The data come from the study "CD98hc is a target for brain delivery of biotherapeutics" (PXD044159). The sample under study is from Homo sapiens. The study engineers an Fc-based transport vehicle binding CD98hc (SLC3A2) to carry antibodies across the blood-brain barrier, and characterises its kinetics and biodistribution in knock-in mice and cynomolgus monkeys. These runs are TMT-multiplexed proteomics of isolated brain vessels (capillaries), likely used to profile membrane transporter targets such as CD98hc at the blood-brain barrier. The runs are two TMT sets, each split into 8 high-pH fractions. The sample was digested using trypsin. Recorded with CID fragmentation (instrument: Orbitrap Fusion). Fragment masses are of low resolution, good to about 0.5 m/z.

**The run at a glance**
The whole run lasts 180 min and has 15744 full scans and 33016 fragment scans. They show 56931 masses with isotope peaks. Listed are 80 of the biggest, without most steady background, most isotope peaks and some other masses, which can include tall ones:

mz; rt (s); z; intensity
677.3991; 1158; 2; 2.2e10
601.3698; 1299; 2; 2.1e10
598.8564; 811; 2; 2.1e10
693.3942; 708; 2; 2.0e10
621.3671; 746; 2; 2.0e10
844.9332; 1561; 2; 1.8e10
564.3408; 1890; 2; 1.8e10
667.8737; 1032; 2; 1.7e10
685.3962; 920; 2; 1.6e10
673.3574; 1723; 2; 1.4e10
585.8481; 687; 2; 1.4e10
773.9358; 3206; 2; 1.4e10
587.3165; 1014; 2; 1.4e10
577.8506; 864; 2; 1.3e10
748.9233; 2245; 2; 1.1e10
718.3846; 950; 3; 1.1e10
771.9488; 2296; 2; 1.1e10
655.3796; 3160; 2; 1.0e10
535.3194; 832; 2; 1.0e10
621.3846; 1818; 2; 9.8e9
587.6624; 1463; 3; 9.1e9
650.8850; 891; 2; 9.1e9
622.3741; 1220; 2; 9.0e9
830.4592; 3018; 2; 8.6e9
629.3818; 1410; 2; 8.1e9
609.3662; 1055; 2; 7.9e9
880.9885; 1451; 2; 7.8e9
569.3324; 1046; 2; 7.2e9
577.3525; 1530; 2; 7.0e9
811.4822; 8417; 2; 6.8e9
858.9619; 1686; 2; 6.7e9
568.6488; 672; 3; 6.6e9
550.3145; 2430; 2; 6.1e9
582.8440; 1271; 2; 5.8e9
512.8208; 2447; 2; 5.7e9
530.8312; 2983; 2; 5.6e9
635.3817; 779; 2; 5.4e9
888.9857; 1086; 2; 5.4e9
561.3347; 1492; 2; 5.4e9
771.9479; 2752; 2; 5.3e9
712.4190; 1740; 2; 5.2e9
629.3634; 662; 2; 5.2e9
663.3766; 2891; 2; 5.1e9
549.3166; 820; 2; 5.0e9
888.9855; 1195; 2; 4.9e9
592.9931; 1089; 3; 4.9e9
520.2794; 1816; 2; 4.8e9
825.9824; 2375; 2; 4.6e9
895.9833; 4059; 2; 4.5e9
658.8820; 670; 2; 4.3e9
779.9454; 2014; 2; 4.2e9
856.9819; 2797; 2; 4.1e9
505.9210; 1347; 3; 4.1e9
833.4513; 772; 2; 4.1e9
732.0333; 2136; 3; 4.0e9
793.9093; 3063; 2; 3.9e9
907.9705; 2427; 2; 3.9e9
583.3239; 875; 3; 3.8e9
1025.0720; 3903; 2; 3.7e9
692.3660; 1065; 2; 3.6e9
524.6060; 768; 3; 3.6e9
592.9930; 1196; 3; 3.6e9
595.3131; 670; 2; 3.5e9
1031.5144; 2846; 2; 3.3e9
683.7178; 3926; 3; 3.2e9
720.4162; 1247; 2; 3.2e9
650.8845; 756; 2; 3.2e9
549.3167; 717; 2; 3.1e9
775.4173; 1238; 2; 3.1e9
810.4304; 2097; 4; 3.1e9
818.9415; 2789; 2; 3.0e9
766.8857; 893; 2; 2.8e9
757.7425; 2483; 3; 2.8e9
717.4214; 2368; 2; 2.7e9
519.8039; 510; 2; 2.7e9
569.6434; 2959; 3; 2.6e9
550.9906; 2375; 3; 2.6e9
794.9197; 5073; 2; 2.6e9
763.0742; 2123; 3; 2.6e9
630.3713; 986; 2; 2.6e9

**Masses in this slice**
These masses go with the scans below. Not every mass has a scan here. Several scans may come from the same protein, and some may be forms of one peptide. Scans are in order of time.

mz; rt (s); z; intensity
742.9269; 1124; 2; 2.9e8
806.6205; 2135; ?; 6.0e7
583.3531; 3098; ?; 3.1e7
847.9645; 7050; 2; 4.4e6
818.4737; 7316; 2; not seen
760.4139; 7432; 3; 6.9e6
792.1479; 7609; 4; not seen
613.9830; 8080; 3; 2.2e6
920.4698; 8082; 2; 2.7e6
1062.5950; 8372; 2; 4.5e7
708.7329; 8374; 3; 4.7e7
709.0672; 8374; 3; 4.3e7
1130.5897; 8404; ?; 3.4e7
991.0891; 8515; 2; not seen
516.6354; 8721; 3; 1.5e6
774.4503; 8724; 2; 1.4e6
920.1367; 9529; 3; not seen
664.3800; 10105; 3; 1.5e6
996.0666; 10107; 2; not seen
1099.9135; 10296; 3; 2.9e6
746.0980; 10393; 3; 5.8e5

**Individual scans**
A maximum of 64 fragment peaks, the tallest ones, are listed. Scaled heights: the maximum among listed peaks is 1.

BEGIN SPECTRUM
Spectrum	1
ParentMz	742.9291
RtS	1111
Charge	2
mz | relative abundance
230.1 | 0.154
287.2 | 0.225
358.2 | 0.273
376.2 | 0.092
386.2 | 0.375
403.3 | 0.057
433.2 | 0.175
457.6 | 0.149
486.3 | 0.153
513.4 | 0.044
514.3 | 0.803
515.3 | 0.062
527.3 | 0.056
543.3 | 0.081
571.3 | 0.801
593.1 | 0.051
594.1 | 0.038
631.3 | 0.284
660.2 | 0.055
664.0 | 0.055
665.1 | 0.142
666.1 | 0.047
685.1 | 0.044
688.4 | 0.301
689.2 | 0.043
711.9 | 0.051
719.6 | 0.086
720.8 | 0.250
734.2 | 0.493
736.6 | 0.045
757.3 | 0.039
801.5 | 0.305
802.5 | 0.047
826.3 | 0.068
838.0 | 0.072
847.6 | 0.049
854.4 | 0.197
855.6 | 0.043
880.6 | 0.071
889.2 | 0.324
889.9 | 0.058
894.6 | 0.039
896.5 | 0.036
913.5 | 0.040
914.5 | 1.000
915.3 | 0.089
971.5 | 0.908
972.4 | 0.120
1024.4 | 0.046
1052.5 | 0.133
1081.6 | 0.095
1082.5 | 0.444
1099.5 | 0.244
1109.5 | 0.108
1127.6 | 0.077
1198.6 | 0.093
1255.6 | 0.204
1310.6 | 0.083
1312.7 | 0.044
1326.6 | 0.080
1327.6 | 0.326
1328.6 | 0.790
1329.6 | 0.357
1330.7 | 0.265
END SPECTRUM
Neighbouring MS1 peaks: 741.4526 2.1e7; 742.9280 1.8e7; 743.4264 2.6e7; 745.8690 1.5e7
Likeliest peptide: [TMT6plex]-GAVGGGVRVQEAR
Certainty: 30%
Assignments:
- 287.2: b(1)
- 358.2: b(2)
- 486.3: a(4) or y(9)(2+)
- 514.3: b(4)
- 515.3: b(4) iso1
- 543.3: a(5)
- 571.3: b(5)
- 734.2: p-H2O(2+)
- 896.5: y(8)-H2O
- 914.5: y(8)
- 915.3: y(8) iso1
- 971.5: y(9)
- 972.4: y(9) iso1
- 1109.5: y(11)-H2O
- 1127.6: y(11)
- 1198.6: y(12)
- 1310.6: b(12)

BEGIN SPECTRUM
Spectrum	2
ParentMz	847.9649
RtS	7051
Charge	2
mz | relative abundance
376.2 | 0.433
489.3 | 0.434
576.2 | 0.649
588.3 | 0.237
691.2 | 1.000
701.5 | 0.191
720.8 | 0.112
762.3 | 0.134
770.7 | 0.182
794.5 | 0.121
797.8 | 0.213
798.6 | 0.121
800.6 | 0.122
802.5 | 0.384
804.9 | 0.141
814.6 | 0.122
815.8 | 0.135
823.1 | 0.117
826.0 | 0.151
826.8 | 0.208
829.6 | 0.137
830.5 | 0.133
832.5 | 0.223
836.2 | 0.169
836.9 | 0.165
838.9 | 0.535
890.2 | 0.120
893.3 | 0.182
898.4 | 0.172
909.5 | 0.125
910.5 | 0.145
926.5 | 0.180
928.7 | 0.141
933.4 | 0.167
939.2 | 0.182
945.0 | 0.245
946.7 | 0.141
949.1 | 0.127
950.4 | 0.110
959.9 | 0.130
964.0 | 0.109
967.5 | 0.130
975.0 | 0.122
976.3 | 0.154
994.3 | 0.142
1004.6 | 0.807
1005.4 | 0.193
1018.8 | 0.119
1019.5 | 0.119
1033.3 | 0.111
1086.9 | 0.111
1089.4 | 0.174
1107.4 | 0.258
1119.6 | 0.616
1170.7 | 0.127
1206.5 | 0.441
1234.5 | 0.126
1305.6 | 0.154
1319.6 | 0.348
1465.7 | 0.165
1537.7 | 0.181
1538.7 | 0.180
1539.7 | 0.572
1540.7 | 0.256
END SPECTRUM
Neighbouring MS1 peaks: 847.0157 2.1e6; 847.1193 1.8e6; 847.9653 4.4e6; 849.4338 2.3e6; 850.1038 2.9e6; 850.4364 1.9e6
Likeliest peptide: [TMT6plex]-C[Carbamidomethyl]ADDAMTLVLK[TMT6plex]
Certainty: 99%
Assignments:
- 376.2: y(1)
- 489.3: y(2)
- 576.2: b(3)
- 588.3: y(3)
- 691.2: b(4)
- 701.5: y(4)
- 762.3: b(5)
- 802.5: y(5)
- 838.9: p-H2O(2+)
- 893.3: b(6)
- 933.4: y(6)
- 976.3: b(7)-H2O
- 994.3: b(7)
- 1004.6: y(7)
- 1005.4: y(7) iso1
- 1089.4: b(8)-H2O
- 1107.4: b(8)
- 1119.6: y(8)
- 1206.5: b(9)
- 1234.5: y(9)
- 1305.6: y(10)
- 1319.6: b(10)

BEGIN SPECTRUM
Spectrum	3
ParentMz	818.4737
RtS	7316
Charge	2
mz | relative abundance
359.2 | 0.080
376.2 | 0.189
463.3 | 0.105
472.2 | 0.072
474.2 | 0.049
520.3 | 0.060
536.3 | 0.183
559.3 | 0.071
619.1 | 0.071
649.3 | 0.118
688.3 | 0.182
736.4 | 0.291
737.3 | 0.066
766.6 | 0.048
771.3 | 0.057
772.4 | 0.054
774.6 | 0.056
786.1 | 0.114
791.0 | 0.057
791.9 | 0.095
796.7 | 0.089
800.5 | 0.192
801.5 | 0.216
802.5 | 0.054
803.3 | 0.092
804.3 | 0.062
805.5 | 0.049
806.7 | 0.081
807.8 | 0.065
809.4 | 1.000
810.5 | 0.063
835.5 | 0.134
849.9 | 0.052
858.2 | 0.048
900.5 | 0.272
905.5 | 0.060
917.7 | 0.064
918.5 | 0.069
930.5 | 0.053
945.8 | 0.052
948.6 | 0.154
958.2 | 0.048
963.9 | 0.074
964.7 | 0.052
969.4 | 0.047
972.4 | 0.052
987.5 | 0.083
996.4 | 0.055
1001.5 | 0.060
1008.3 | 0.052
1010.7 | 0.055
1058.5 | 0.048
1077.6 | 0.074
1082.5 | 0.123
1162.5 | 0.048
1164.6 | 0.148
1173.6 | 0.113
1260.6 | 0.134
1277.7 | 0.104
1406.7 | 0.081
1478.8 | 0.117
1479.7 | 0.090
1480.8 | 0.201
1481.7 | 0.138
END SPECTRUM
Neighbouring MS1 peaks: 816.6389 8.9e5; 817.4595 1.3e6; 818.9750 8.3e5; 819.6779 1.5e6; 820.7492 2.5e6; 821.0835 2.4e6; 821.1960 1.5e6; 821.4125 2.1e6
Likeliest peptide: [TMT6plex]-ELSELVSIC[Carbamidomethyl]K[TMT6plex]
Certainty: 99%
Assignments:
- 376.2: y(1)
- 472.2: b(2)
- 536.3: y(2)
- 559.3: b(3)
- 649.3: y(3)
- 688.3: b(4)
- 736.4: y(4)
- 737.3: y(4) iso1
- 801.5: b(5)
- 802.5: b(5) iso1
- 809.4: p-H2O(2+)
- 835.5: y(5)
- 900.5: b(6)
- 930.5: y(6)-H2O
- 948.6: y(6)
- 969.4: b(7)-H2O
- 987.5: b(7)
- 1077.6: y(7)
- 1082.5: b(8)-H2O
- 1164.6: y(8)
- 1260.6: b(9)
- 1277.7: y(9)

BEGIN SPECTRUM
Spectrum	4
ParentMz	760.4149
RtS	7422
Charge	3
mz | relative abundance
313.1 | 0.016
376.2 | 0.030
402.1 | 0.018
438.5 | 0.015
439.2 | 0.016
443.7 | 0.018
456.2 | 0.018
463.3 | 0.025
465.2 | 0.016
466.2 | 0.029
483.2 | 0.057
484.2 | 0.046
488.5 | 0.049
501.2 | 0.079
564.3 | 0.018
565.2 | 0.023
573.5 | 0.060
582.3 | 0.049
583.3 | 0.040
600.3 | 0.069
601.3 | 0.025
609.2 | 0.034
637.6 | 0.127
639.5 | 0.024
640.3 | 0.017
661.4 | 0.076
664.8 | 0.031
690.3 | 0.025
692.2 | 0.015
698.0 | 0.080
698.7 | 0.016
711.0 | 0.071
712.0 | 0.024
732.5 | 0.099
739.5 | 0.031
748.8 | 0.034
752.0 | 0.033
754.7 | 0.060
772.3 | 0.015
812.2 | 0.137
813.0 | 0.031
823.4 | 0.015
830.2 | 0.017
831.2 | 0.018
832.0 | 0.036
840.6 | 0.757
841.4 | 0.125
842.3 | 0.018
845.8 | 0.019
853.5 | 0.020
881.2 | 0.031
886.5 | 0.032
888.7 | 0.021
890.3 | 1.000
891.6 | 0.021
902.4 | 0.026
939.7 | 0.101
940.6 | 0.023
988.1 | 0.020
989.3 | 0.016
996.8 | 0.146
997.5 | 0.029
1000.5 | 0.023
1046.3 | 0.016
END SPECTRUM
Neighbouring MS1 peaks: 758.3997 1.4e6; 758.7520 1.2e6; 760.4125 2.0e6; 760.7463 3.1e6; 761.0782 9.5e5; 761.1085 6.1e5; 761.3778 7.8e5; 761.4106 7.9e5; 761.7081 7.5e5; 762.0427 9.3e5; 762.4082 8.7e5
Likeliest peptide: TSVNVVGDSFGAGIVYHLSK[TMT6plex]
Certainty: 99%
Assignments:
- 376.2: y(1)
- 463.3: y(2)
- 501.2: b(5)
- 582.3: b(6)-H2O
- 600.3: b(6)
- 601.3: b(6) iso1
- 637.6: y(10)(2+)
- 698.0: y(18)(3+)
- 711.0: y(11)(2+)
- 812.2: y(13)(2+)
- 840.6: y(14)(2+)
- 890.3: y(15)(2+)
- 939.7: y(16)(2+)
- 996.8: y(17)(2+)

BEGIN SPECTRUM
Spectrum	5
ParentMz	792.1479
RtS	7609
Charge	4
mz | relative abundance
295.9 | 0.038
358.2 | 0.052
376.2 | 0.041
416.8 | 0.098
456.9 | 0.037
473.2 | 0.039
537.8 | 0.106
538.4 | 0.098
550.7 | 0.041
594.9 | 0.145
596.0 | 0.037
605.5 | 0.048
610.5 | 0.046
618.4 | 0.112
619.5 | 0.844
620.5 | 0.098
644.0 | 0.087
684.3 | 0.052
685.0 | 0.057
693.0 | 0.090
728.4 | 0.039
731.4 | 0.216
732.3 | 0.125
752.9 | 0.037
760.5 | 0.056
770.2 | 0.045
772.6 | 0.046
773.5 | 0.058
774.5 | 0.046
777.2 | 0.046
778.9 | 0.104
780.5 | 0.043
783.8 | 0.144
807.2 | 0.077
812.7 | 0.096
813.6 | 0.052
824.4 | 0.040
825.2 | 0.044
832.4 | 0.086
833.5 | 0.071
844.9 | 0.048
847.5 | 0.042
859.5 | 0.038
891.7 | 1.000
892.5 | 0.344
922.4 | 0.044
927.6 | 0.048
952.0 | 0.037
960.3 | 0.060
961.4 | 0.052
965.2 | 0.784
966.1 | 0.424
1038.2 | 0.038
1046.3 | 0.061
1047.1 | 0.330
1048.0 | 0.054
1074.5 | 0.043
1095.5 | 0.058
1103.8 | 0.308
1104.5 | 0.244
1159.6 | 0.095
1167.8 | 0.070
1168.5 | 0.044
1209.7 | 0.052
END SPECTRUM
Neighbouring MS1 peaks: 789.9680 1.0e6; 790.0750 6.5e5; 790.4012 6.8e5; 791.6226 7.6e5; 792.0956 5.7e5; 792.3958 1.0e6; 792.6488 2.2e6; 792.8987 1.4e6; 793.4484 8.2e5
Likeliest peptide: [TMT6plex]-QPYITQNYFPVGTVVEYEC[Carbamidomethyl]RPGYR
Certainty: 90%
Assignments:
- 358.2: b(1)
- 416.8: b(5)(2+)
- 537.8: b(7)(2+)
- 594.9: y(15)(3+)
- 618.4: b(3)
- 619.5: b(8)(2+)
- 644.0: y(16)(3+)
- 693.0: b(9)(2+)
- 731.4: b(4)
- 732.3: b(4) iso1
- 778.9: y(19)(3+)
- 812.7: y(20)(3+)
- 832.4: b(5)
- 891.7: y(15)(2+)
- 965.2: y(16)(2+)
- 1074.5: b(7)
- 1103.8: y(18)(2+)
- 1167.8: y(19)(2+)

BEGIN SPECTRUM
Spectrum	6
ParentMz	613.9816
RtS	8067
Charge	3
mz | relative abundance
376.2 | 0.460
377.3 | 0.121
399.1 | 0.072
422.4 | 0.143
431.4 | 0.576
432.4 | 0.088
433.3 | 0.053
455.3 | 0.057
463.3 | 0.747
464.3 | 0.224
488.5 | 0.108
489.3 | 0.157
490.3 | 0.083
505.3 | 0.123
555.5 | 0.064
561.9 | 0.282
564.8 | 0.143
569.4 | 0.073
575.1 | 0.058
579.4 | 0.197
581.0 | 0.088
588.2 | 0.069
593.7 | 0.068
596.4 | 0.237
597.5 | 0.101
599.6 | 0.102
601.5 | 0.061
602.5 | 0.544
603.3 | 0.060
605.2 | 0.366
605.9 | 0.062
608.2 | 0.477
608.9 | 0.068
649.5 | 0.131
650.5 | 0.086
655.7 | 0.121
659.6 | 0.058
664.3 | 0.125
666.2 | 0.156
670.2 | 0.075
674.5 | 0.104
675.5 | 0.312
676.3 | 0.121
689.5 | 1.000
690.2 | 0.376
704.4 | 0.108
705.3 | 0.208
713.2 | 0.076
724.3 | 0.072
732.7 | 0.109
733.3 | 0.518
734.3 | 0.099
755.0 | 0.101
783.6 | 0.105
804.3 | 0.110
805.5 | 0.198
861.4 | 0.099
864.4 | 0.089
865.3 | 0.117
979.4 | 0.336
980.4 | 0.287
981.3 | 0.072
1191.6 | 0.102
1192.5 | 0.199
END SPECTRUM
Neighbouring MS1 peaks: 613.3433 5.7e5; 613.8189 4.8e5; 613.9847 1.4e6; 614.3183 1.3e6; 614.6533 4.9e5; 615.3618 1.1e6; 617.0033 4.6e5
Likeliest peptide: [TMT6plex]-FLDVC[Carbamidomethyl]DPDWSK[TMT6plex]
Certainty: 99%
Assignments:
- 376.2: y(1)
- 422.4: y(5)-H2O(2+)
- 431.4: y(5)(2+)
- 463.3: y(2)
- 464.3: y(2) iso1
- 596.4: b(8)(2+)
- 605.2: b(3)
- 608.2: p-H2O(3+)
- 675.5: y(9)(2+)
- 689.5: b(9)(2+)
- 704.4: b(4)
- 732.7: b(10)(2+) or y(10)(2+)
- 861.4: y(5)
- 864.4: b(5)
- 979.4: b(6)
- 1191.6: b(8)

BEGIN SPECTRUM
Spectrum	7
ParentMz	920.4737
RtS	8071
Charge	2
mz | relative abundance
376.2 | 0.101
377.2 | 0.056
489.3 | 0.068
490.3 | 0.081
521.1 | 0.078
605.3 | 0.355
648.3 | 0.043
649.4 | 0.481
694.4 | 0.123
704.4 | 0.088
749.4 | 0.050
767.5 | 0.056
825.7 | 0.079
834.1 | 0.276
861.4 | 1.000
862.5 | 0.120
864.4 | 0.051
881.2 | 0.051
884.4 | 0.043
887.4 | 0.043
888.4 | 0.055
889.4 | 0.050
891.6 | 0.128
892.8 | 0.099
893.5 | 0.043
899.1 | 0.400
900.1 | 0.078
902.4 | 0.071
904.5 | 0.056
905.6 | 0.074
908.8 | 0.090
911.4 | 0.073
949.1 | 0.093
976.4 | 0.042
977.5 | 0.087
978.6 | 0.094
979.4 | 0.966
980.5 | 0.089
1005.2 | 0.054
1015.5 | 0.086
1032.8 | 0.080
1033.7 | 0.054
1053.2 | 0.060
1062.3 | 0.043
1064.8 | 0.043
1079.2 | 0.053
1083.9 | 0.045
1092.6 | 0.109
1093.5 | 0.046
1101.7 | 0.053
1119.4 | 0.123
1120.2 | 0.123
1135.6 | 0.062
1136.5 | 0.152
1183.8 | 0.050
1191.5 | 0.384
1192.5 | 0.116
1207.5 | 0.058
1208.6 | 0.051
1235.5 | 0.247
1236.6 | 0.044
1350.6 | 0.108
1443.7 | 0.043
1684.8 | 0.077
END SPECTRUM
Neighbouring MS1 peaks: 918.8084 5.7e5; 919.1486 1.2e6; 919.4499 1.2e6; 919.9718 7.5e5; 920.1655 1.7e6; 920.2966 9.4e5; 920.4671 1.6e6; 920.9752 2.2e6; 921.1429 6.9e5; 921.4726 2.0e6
Same neutral mass as scan 6, at another charge and at about the same time. Shared peaks include that scan's b(3), b(4), b(5), b(6), b(8), y(1) and y(5).
Likeliest peptide: [TMT6plex]-FLDVC[Carbamidomethyl]DPDWSK[TMT6plex]
Certainty: 99%
Assignments:
- 376.2: y(1)
- 377.2: b(1)
- 490.3: b(2)
- 605.3: b(3)
- 649.4: y(3)
- 704.4: b(4)
- 861.4: y(5)
- 862.5: y(5) iso1
- 864.4: b(5)
- 911.4: p-H2O(2+)
- 976.4: y(6)
- 979.4: b(6)
- 980.5: b(6) iso1
- 1119.4: y(7)-NH3
- 1136.5: y(7)
- 1191.5: b(8)
- 1192.5: b(8) iso1
- 1235.5: y(8)
- 1236.6: y(8) iso1
- 1350.6: y(9)

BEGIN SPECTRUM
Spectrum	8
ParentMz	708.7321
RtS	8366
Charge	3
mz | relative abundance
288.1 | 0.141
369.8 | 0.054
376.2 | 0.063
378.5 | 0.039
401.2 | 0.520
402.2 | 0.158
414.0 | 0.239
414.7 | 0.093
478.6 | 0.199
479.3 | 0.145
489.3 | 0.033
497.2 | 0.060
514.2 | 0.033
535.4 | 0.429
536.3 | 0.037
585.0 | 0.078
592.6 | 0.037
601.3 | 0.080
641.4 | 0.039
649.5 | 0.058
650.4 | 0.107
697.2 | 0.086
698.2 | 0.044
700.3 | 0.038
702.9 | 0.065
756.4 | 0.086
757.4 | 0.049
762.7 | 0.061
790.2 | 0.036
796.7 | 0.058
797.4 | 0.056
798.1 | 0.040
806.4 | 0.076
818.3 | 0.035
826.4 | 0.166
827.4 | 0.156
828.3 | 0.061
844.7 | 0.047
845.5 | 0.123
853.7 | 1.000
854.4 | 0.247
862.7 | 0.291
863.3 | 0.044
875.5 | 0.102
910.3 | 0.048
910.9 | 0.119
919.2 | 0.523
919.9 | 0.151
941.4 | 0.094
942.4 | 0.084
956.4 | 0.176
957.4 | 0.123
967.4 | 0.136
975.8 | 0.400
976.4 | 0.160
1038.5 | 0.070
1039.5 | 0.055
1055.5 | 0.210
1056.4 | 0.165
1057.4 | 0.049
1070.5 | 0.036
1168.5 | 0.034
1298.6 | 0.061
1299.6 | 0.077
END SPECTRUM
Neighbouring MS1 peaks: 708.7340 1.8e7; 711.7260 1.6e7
Likeliest peptide: [TMT6plex]-GPITSAAELNDPQSILLR
Certainty: 99%
Assignments:
- 288.1: y(2)
- 401.2: y(3)
- 402.2: y(3) iso1
- 479.3: b(3)-H2O
- 514.2: y(4)
- 535.4: b(9)(2+)
- 585.0: y(10)(2+)
- 601.3: y(5)
- 756.4: b(6)
- 757.4: b(6) iso1
- 826.4: y(7)
- 853.7: b(15)-H2O(2+)
- 862.7: b(15)(2+)
- 919.9: y(17)(2+)
- 941.4: y(8)
- 956.4: b(8)
- 957.4: b(8) iso1
- 975.8: b(17)(2+)
- 1038.5: y(9)-NH3
- 1039.5: y(9)-NH3 iso1
- 1055.5: y(9)
- 1056.4: y(9) iso1
- 1168.5: y(10)
- 1298.6: b(11)

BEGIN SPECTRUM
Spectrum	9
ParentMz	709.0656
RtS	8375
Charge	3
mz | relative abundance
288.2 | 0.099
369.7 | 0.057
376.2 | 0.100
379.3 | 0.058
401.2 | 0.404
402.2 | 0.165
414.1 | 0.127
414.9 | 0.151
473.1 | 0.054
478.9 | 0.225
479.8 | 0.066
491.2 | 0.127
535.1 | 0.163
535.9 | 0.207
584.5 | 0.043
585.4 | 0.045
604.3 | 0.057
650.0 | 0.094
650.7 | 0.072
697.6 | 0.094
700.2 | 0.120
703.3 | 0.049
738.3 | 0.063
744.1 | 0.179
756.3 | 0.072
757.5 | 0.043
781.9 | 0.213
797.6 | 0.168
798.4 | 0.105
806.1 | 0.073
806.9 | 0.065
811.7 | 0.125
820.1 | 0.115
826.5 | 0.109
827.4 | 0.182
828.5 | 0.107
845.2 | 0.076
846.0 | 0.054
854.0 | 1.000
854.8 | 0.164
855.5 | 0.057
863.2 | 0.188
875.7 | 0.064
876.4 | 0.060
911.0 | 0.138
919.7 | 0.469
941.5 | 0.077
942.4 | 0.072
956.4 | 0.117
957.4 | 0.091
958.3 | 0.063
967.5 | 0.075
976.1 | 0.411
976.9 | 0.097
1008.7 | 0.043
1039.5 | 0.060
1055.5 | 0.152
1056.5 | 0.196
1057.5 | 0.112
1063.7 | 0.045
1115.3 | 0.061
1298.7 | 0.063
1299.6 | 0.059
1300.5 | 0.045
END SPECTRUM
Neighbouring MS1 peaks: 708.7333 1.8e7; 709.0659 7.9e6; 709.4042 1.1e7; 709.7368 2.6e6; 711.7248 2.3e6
Against scan 8, the neutral mass is about 1.00 Da heavier. Recurring here: scan 8's b(8), b(9)(2+), b(17)(2+), y(2), y(3), y(7), y(8) and y(10)(2+).
Likeliest peptide: [TMT6plex]-GPITSAAELN[Deamidated]DPQSILLR
Certainty: 80%
Could also be: [TMT6plex]-GPITSAAELNDPQSILLR at M+1 (confidence 10%)
Assignments under the best match:
- 288.2: y(2)
- 401.2: y(3)
- 478.9: b(8)(2+)
- 535.1: b(9)(2+)
- 585.4: y(10)(2+)
- 650.0: y(11)(2+)
- 738.3: b(6)-H2O
- 756.3: b(6)
- 757.5: b(6) iso1
- 797.6: b(14)-H2O(2+)
- 826.5: y(7)
- 827.4: b(7)
- 828.5: b(7) iso1
- 854.0: b(15)-H2O(2+)
- 863.2: b(15)(2+)
- 919.7: b(16)(2+)
- 941.5: y(8)
- 956.4: b(8)
- 957.4: b(8) iso1
- 976.1: b(17)(2+)
- 1039.5: y(9)-NH3
- 1056.5: y(9)
- 1057.5: y(9) iso1
- 1298.7: y(11)

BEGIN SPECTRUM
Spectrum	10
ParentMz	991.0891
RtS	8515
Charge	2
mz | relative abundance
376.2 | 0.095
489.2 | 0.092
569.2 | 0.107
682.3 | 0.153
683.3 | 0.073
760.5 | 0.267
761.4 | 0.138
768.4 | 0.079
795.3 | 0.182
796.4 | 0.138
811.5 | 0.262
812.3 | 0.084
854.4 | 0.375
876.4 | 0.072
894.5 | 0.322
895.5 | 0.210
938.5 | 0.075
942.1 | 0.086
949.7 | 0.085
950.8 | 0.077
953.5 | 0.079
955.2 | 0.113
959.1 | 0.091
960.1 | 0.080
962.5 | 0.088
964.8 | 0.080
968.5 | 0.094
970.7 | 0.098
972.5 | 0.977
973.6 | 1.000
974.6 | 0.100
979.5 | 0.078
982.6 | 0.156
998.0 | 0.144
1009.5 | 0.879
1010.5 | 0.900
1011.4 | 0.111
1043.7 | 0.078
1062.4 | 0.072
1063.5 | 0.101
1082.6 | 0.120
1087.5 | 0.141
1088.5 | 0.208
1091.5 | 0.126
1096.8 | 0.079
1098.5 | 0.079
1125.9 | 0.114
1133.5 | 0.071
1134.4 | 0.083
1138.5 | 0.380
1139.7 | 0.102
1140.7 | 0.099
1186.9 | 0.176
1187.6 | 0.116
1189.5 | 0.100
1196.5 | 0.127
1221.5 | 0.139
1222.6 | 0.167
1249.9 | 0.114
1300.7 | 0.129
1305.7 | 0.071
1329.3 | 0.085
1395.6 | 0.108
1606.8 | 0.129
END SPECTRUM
Likeliest peptide: [TMT6plex]-PQNLLVDPDTAVLK[TMT6plex]
Certainty: 99%
Assignments:
- 376.2: y(1)
- 489.2: y(2)
- 569.2: b(3)
- 682.3: b(4)
- 683.3: b(4) iso1
- 760.5: y(5)
- 761.4: y(5) iso1
- 795.3: b(5)
- 876.4: b(6)-H2O
- 894.5: b(6)
- 895.5: b(6) iso1
- 972.5: y(7)
- 1009.5: b(7)
- 1087.5: y(8)
- 1088.5: b(8)-H2O
- 1221.5: b(9)
- 1305.7: b(10)-NH3

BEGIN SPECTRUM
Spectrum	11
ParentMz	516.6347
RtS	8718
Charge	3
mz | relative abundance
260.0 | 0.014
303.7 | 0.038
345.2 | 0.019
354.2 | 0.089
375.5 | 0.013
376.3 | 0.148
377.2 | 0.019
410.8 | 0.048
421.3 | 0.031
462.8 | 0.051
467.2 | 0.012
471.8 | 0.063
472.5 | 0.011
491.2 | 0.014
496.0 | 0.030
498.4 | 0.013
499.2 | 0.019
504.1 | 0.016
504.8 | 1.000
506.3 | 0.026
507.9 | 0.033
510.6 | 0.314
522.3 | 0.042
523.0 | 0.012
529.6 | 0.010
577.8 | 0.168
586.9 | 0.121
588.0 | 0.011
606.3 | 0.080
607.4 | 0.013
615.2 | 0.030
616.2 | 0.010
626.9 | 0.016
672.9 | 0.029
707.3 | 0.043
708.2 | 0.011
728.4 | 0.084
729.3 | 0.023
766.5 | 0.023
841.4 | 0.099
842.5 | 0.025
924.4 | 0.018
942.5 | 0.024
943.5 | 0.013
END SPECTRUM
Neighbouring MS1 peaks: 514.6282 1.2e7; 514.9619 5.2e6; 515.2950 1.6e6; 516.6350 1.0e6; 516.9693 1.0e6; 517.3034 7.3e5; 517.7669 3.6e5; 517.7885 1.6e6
Likeliest peptide: MQLLEIITTEK[TMT6plex]
Certainty: 99%
Assignments:
- 303.7: y(3)(2+)
- 354.2: y(4)(2+)
- 376.3: y(1)
- 377.2: y(1) iso1
- 410.8: y(5)(2+)
- 421.3: b(7)(2+)
- 462.8: b(8)-H2O(2+)
- 471.8: b(8)(2+)
- 510.6: p-H2O(3+)
- 522.3: b(9)(2+)
- 577.8: b(10)-H2O(2+)
- 586.9: b(10)(2+)
- 606.3: y(3)
- 607.4: y(3) iso1
- 615.2: b(5)
- 616.2: b(5) iso1
- 707.3: y(4)
- 708.2: y(4) iso1
- 728.4: b(6)
- 729.3: b(6) iso1
- 841.4: b(7)
- 842.5: b(7) iso1
- 942.5: b(8)
- 943.5: b(8) iso1

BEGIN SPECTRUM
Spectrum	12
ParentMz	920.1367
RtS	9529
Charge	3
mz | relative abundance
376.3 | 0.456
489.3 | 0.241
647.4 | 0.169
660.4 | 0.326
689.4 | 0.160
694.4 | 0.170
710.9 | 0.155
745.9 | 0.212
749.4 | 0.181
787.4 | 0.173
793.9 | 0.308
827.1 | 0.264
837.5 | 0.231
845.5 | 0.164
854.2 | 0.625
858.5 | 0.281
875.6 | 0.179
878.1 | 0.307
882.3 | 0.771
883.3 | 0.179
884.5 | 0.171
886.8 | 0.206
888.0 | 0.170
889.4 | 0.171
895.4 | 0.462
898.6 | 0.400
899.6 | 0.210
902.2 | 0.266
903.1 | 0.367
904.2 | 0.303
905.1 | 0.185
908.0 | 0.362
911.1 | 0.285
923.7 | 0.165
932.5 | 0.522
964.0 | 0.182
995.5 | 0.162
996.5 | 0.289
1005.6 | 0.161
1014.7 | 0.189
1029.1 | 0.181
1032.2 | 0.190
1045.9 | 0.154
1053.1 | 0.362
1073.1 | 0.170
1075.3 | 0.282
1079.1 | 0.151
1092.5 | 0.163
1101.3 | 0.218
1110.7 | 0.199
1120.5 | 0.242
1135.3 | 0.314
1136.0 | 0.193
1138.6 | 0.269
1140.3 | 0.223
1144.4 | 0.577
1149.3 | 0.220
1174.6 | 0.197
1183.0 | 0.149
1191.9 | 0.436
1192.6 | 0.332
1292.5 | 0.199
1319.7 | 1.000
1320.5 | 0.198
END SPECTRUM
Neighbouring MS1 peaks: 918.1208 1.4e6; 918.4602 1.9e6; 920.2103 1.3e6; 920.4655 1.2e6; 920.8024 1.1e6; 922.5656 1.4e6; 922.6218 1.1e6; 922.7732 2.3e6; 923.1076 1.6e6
Likeliest peptide: NSLFFSAQPFEITASTNNEGNLK[TMT6plex]
Certainty: 99%
Assignments:
- 376.3: y(1)
- 489.3: y(2)
- 660.4: y(4)
- 689.4: y(11)(2+)
- 745.9: y(12)(2+)
- 749.4: b(7)-H2O
- 895.4: b(8)
- 932.5: y(15)(2+)
- 996.5: y(16)(2+)
- 1032.2: y(17)(2+)
- 1135.3: b(21)(2+)
- 1149.3: y(19)(2+)
- 1183.0: b(22)-H2O(2+)
- 1191.9: b(22)(2+)

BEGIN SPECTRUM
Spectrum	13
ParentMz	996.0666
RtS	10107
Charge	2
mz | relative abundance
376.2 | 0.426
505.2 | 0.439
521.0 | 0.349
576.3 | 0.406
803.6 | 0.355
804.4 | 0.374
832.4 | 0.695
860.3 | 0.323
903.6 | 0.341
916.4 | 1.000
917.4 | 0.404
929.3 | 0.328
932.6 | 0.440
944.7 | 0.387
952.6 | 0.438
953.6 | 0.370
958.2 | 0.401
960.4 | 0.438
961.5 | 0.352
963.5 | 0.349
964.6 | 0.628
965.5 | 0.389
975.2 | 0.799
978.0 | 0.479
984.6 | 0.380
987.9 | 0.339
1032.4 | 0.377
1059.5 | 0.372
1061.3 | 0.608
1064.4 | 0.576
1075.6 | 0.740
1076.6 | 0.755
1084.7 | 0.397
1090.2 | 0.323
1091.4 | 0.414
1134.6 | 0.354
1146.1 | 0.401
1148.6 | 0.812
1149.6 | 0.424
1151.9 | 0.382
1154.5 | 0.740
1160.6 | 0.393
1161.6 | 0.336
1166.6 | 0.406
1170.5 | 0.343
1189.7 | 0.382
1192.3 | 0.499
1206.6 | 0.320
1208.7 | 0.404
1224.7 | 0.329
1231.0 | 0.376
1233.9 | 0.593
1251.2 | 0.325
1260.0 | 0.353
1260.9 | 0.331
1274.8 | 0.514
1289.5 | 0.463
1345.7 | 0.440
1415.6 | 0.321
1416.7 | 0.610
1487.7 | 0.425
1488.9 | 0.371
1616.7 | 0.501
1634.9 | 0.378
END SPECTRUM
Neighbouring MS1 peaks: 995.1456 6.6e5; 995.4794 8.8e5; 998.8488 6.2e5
Likeliest peptide: [TMT6plex]-QFAAALEDLNEAIK[TMT6plex]
Certainty: 90%
Assignments:
- 376.2: y(1)
- 505.2: b(2)
- 576.3: b(3)
- 916.4: y(6)
- 917.4: y(6) iso1
- 960.4: b(7)
- 1075.6: b(8)
- 1160.6: y(8)
- 1161.6: y(8) iso1
- 1415.6: y(11)

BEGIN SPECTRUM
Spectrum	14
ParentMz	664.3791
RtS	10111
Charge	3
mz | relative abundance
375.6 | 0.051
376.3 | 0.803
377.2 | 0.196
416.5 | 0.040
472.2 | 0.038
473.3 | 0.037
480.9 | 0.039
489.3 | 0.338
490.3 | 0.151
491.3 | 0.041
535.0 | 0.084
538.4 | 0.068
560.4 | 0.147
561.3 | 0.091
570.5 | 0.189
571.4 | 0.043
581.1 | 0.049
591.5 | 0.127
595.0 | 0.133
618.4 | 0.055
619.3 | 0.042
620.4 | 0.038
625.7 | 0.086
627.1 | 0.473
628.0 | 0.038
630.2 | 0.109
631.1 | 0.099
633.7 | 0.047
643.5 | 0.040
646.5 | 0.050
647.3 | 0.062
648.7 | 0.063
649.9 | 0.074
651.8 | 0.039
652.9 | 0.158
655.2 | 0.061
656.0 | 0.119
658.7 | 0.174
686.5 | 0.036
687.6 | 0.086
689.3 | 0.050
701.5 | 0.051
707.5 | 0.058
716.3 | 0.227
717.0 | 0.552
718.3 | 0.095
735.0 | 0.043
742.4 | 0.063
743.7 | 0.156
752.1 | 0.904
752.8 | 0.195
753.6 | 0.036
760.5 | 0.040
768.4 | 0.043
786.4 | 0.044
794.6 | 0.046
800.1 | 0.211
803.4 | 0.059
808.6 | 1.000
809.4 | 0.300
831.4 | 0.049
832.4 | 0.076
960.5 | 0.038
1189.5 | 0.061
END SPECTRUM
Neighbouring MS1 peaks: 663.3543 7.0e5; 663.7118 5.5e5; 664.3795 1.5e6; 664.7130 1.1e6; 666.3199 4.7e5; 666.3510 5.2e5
Likeliest peptide: [TMT6plex]-QFAAALEDLNEAIK[TMT6plex]
Certainty: 99%
Assignments:
- 376.3: y(1)
- 377.2: y(1) iso1
- 480.9: b(7)(2+)
- 489.3: y(2)
- 490.3: y(2) iso1
- 538.4: b(8)(2+)
- 560.4: y(3)
- 581.1: y(8)(2+)
- 595.0: b(9)(2+)
- 630.2: b(4)-NH3
- 647.3: b(4)
- 651.8: b(10)(2+)
- 658.7: p-H2O(3+)
- 689.3: y(4)
- 716.3: b(11)(2+)
- 718.3: b(5)
- 752.1: b(12)(2+)
- 808.6: b(13)(2+)
- 831.4: b(6)
- 960.5: b(7)

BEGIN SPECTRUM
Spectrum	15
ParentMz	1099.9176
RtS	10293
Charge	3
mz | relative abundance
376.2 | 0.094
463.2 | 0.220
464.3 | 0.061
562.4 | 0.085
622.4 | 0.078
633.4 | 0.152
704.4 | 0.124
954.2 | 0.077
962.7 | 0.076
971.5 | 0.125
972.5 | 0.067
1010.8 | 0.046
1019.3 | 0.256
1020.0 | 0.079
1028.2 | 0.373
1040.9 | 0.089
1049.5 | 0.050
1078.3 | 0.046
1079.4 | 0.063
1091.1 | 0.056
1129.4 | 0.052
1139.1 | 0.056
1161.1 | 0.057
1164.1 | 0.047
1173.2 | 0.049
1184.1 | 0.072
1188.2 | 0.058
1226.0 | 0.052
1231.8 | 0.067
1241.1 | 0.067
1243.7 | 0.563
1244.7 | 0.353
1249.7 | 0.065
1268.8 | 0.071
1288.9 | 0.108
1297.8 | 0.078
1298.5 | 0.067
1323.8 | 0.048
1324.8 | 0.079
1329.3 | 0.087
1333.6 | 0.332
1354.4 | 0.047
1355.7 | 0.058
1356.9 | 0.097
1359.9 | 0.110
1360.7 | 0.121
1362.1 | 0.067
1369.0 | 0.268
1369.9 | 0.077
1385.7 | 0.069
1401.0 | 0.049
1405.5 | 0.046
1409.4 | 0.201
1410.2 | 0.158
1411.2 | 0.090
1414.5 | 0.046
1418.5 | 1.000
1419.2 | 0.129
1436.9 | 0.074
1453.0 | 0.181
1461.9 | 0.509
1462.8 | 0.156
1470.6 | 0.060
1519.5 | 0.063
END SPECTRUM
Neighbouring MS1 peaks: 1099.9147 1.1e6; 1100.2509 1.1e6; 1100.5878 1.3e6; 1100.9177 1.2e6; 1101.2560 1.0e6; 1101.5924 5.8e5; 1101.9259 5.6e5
Likeliest peptide: EVEAVIPDHC[Carbamidomethyl]IFASNTSALPISEIAAVSK[TMT6plex]
Certainty: 90%
Assignments:
- 376.2: y(1)
- 463.2: y(2)
- 464.3: y(2) iso1
- 562.4: y(3)
- 622.4: y(10)(2+)
- 633.4: y(4)
- 704.4: y(5)
- 971.5: b(18)(2+)
- 1019.3: b(19)-H2O(2+) or b(19)-NH3(2+)
- 1028.2: b(19)(2+)
- 1241.1: b(23)(2+)
- 1243.7: y(10)
- 1244.7: y(10) iso1
- 1288.9: b(24)-H2O(2+)
- 1297.8: b(24)(2+)
- 1329.3: y(23)(2+)
- 1333.6: b(25)(2+)
- 1356.9: y(11)
- 1359.9: b(26)-H2O(2+)
- 1369.0: b(26)(2+)
- 1385.7: y(24)(2+)
- 1409.4: b(27)-H2O(2+)
- 1418.5: b(27)(2+)
- 1453.0: b(28)-H2O(2+) or b(28)-NH3(2+)
- 1461.9: b(28)(2+)

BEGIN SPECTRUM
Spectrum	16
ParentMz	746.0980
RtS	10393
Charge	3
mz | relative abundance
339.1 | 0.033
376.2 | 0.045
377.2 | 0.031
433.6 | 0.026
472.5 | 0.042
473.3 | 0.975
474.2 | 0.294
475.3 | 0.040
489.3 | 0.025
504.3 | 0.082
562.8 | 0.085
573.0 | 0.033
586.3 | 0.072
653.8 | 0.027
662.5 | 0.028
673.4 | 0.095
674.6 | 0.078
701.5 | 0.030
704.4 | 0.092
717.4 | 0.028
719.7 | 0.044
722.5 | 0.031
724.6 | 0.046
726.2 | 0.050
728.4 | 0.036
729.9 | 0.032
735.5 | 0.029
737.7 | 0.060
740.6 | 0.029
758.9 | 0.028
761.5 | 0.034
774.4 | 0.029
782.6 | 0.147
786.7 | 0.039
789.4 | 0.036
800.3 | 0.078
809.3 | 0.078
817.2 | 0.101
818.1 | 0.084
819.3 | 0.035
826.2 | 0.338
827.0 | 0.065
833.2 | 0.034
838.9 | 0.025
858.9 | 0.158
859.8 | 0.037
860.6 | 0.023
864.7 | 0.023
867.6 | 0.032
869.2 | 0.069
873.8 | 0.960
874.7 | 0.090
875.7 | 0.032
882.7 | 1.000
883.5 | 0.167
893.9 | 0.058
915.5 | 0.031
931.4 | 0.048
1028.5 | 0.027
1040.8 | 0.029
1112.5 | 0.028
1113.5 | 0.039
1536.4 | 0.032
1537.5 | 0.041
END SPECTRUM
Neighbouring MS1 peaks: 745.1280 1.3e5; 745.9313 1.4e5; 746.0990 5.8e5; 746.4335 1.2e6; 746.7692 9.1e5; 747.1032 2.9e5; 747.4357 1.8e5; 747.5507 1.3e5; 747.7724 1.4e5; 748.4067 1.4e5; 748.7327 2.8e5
Likeliest peptide: ILHIDDYELPLQLSLPK[TMT6plex]
Certainty: 65%
Assignments:
- 376.2: y(1)
- 473.3: y(2)
- 474.2: y(2) iso1
- 562.8: y(8)(2+)
- 586.3: y(3)
- 673.4: y(4)
- 782.6: b(13)(2+)
- 817.2: b(14)-H2O(2+)
- 826.2: b(14)(2+)
- 873.8: b(15)-H2O(2+)
- 882.7: b(15)(2+)
- 1112.5: b(9)

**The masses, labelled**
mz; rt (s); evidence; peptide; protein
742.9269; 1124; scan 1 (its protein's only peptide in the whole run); [TMT6plex]-GAVGGGVRVQEAR (only a guess); EID2B, if the peptide is right (rests on one peptide)
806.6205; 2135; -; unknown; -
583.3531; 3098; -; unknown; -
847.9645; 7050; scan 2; [TMT6plex]-C[Carbamidomethyl]ADDAMTLVLK[TMT6plex]; ENG
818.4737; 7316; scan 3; [TMT6plex]-ELSELVSIC[Carbamidomethyl]K[TMT6plex]; PLCL2
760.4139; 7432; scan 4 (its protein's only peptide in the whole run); TSVNVVGDSFGAGIVYHLSK[TMT6plex]; SLC1A2 (rests on one peptide)
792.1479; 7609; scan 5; [TMT6plex]-QPYITQNYFPVGTVVEYEC[Carbamidomethyl]RPGYR; CD55
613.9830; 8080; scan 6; [TMT6plex]-FLDVC[Carbamidomethyl]DPDWSK[TMT6plex]; PLPP1
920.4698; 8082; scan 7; [TMT6plex]-FLDVC[Carbamidomethyl]DPDWSK[TMT6plex]; PLPP1
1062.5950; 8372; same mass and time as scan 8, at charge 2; [TMT6plex]-GPITSAAELNDPQSILLR; ENG
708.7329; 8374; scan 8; [TMT6plex]-GPITSAAELNDPQSILLR; ENG
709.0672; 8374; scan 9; [TMT6plex]-GPITSAAELN[Deamidated]DPQSILLR (modification uncertain); ENG
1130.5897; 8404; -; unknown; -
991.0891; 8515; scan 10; [TMT6plex]-PQNLLVDPDTAVLK[TMT6plex]; GSK3A
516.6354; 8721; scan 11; MQLLEIITTEK[TMT6plex]; HADHA
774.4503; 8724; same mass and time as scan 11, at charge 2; MQLLEIITTEK[TMT6plex]; HADHA
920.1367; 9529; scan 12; NSLFFSAQPFEITASTNNEGNLK[TMT6plex]; APOB
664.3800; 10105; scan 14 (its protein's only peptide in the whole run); [TMT6plex]-QFAAALEDLNEAIK[TMT6plex]; TANC2 (rests on one peptide)
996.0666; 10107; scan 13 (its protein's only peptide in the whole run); [TMT6plex]-QFAAALEDLNEAIK[TMT6plex]; TANC2 (rests on one peptide)
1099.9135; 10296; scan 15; EVEAVIPDHC[Carbamidomethyl]IFASNTSALPISEIAAVSK[TMT6plex]; HADHA
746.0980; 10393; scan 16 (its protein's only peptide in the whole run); ILHIDDYELPLQLSLPK[TMT6plex] (uncertain); DPP10, if the peptide is right (rests on one peptide)

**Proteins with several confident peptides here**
- Scans 2, 8 and 9: 2 peptides of Endoglin (ENG, P17813). These scans cover residues 154-171 and 363-373 of its 658 residues.
- Scans 11 and 15: 2 peptides of Trifunctional enzyme subunit alpha, mitochondrial (HADHA, P40939). These scans cover residues 461-489 and 506-516 of its 763 residues.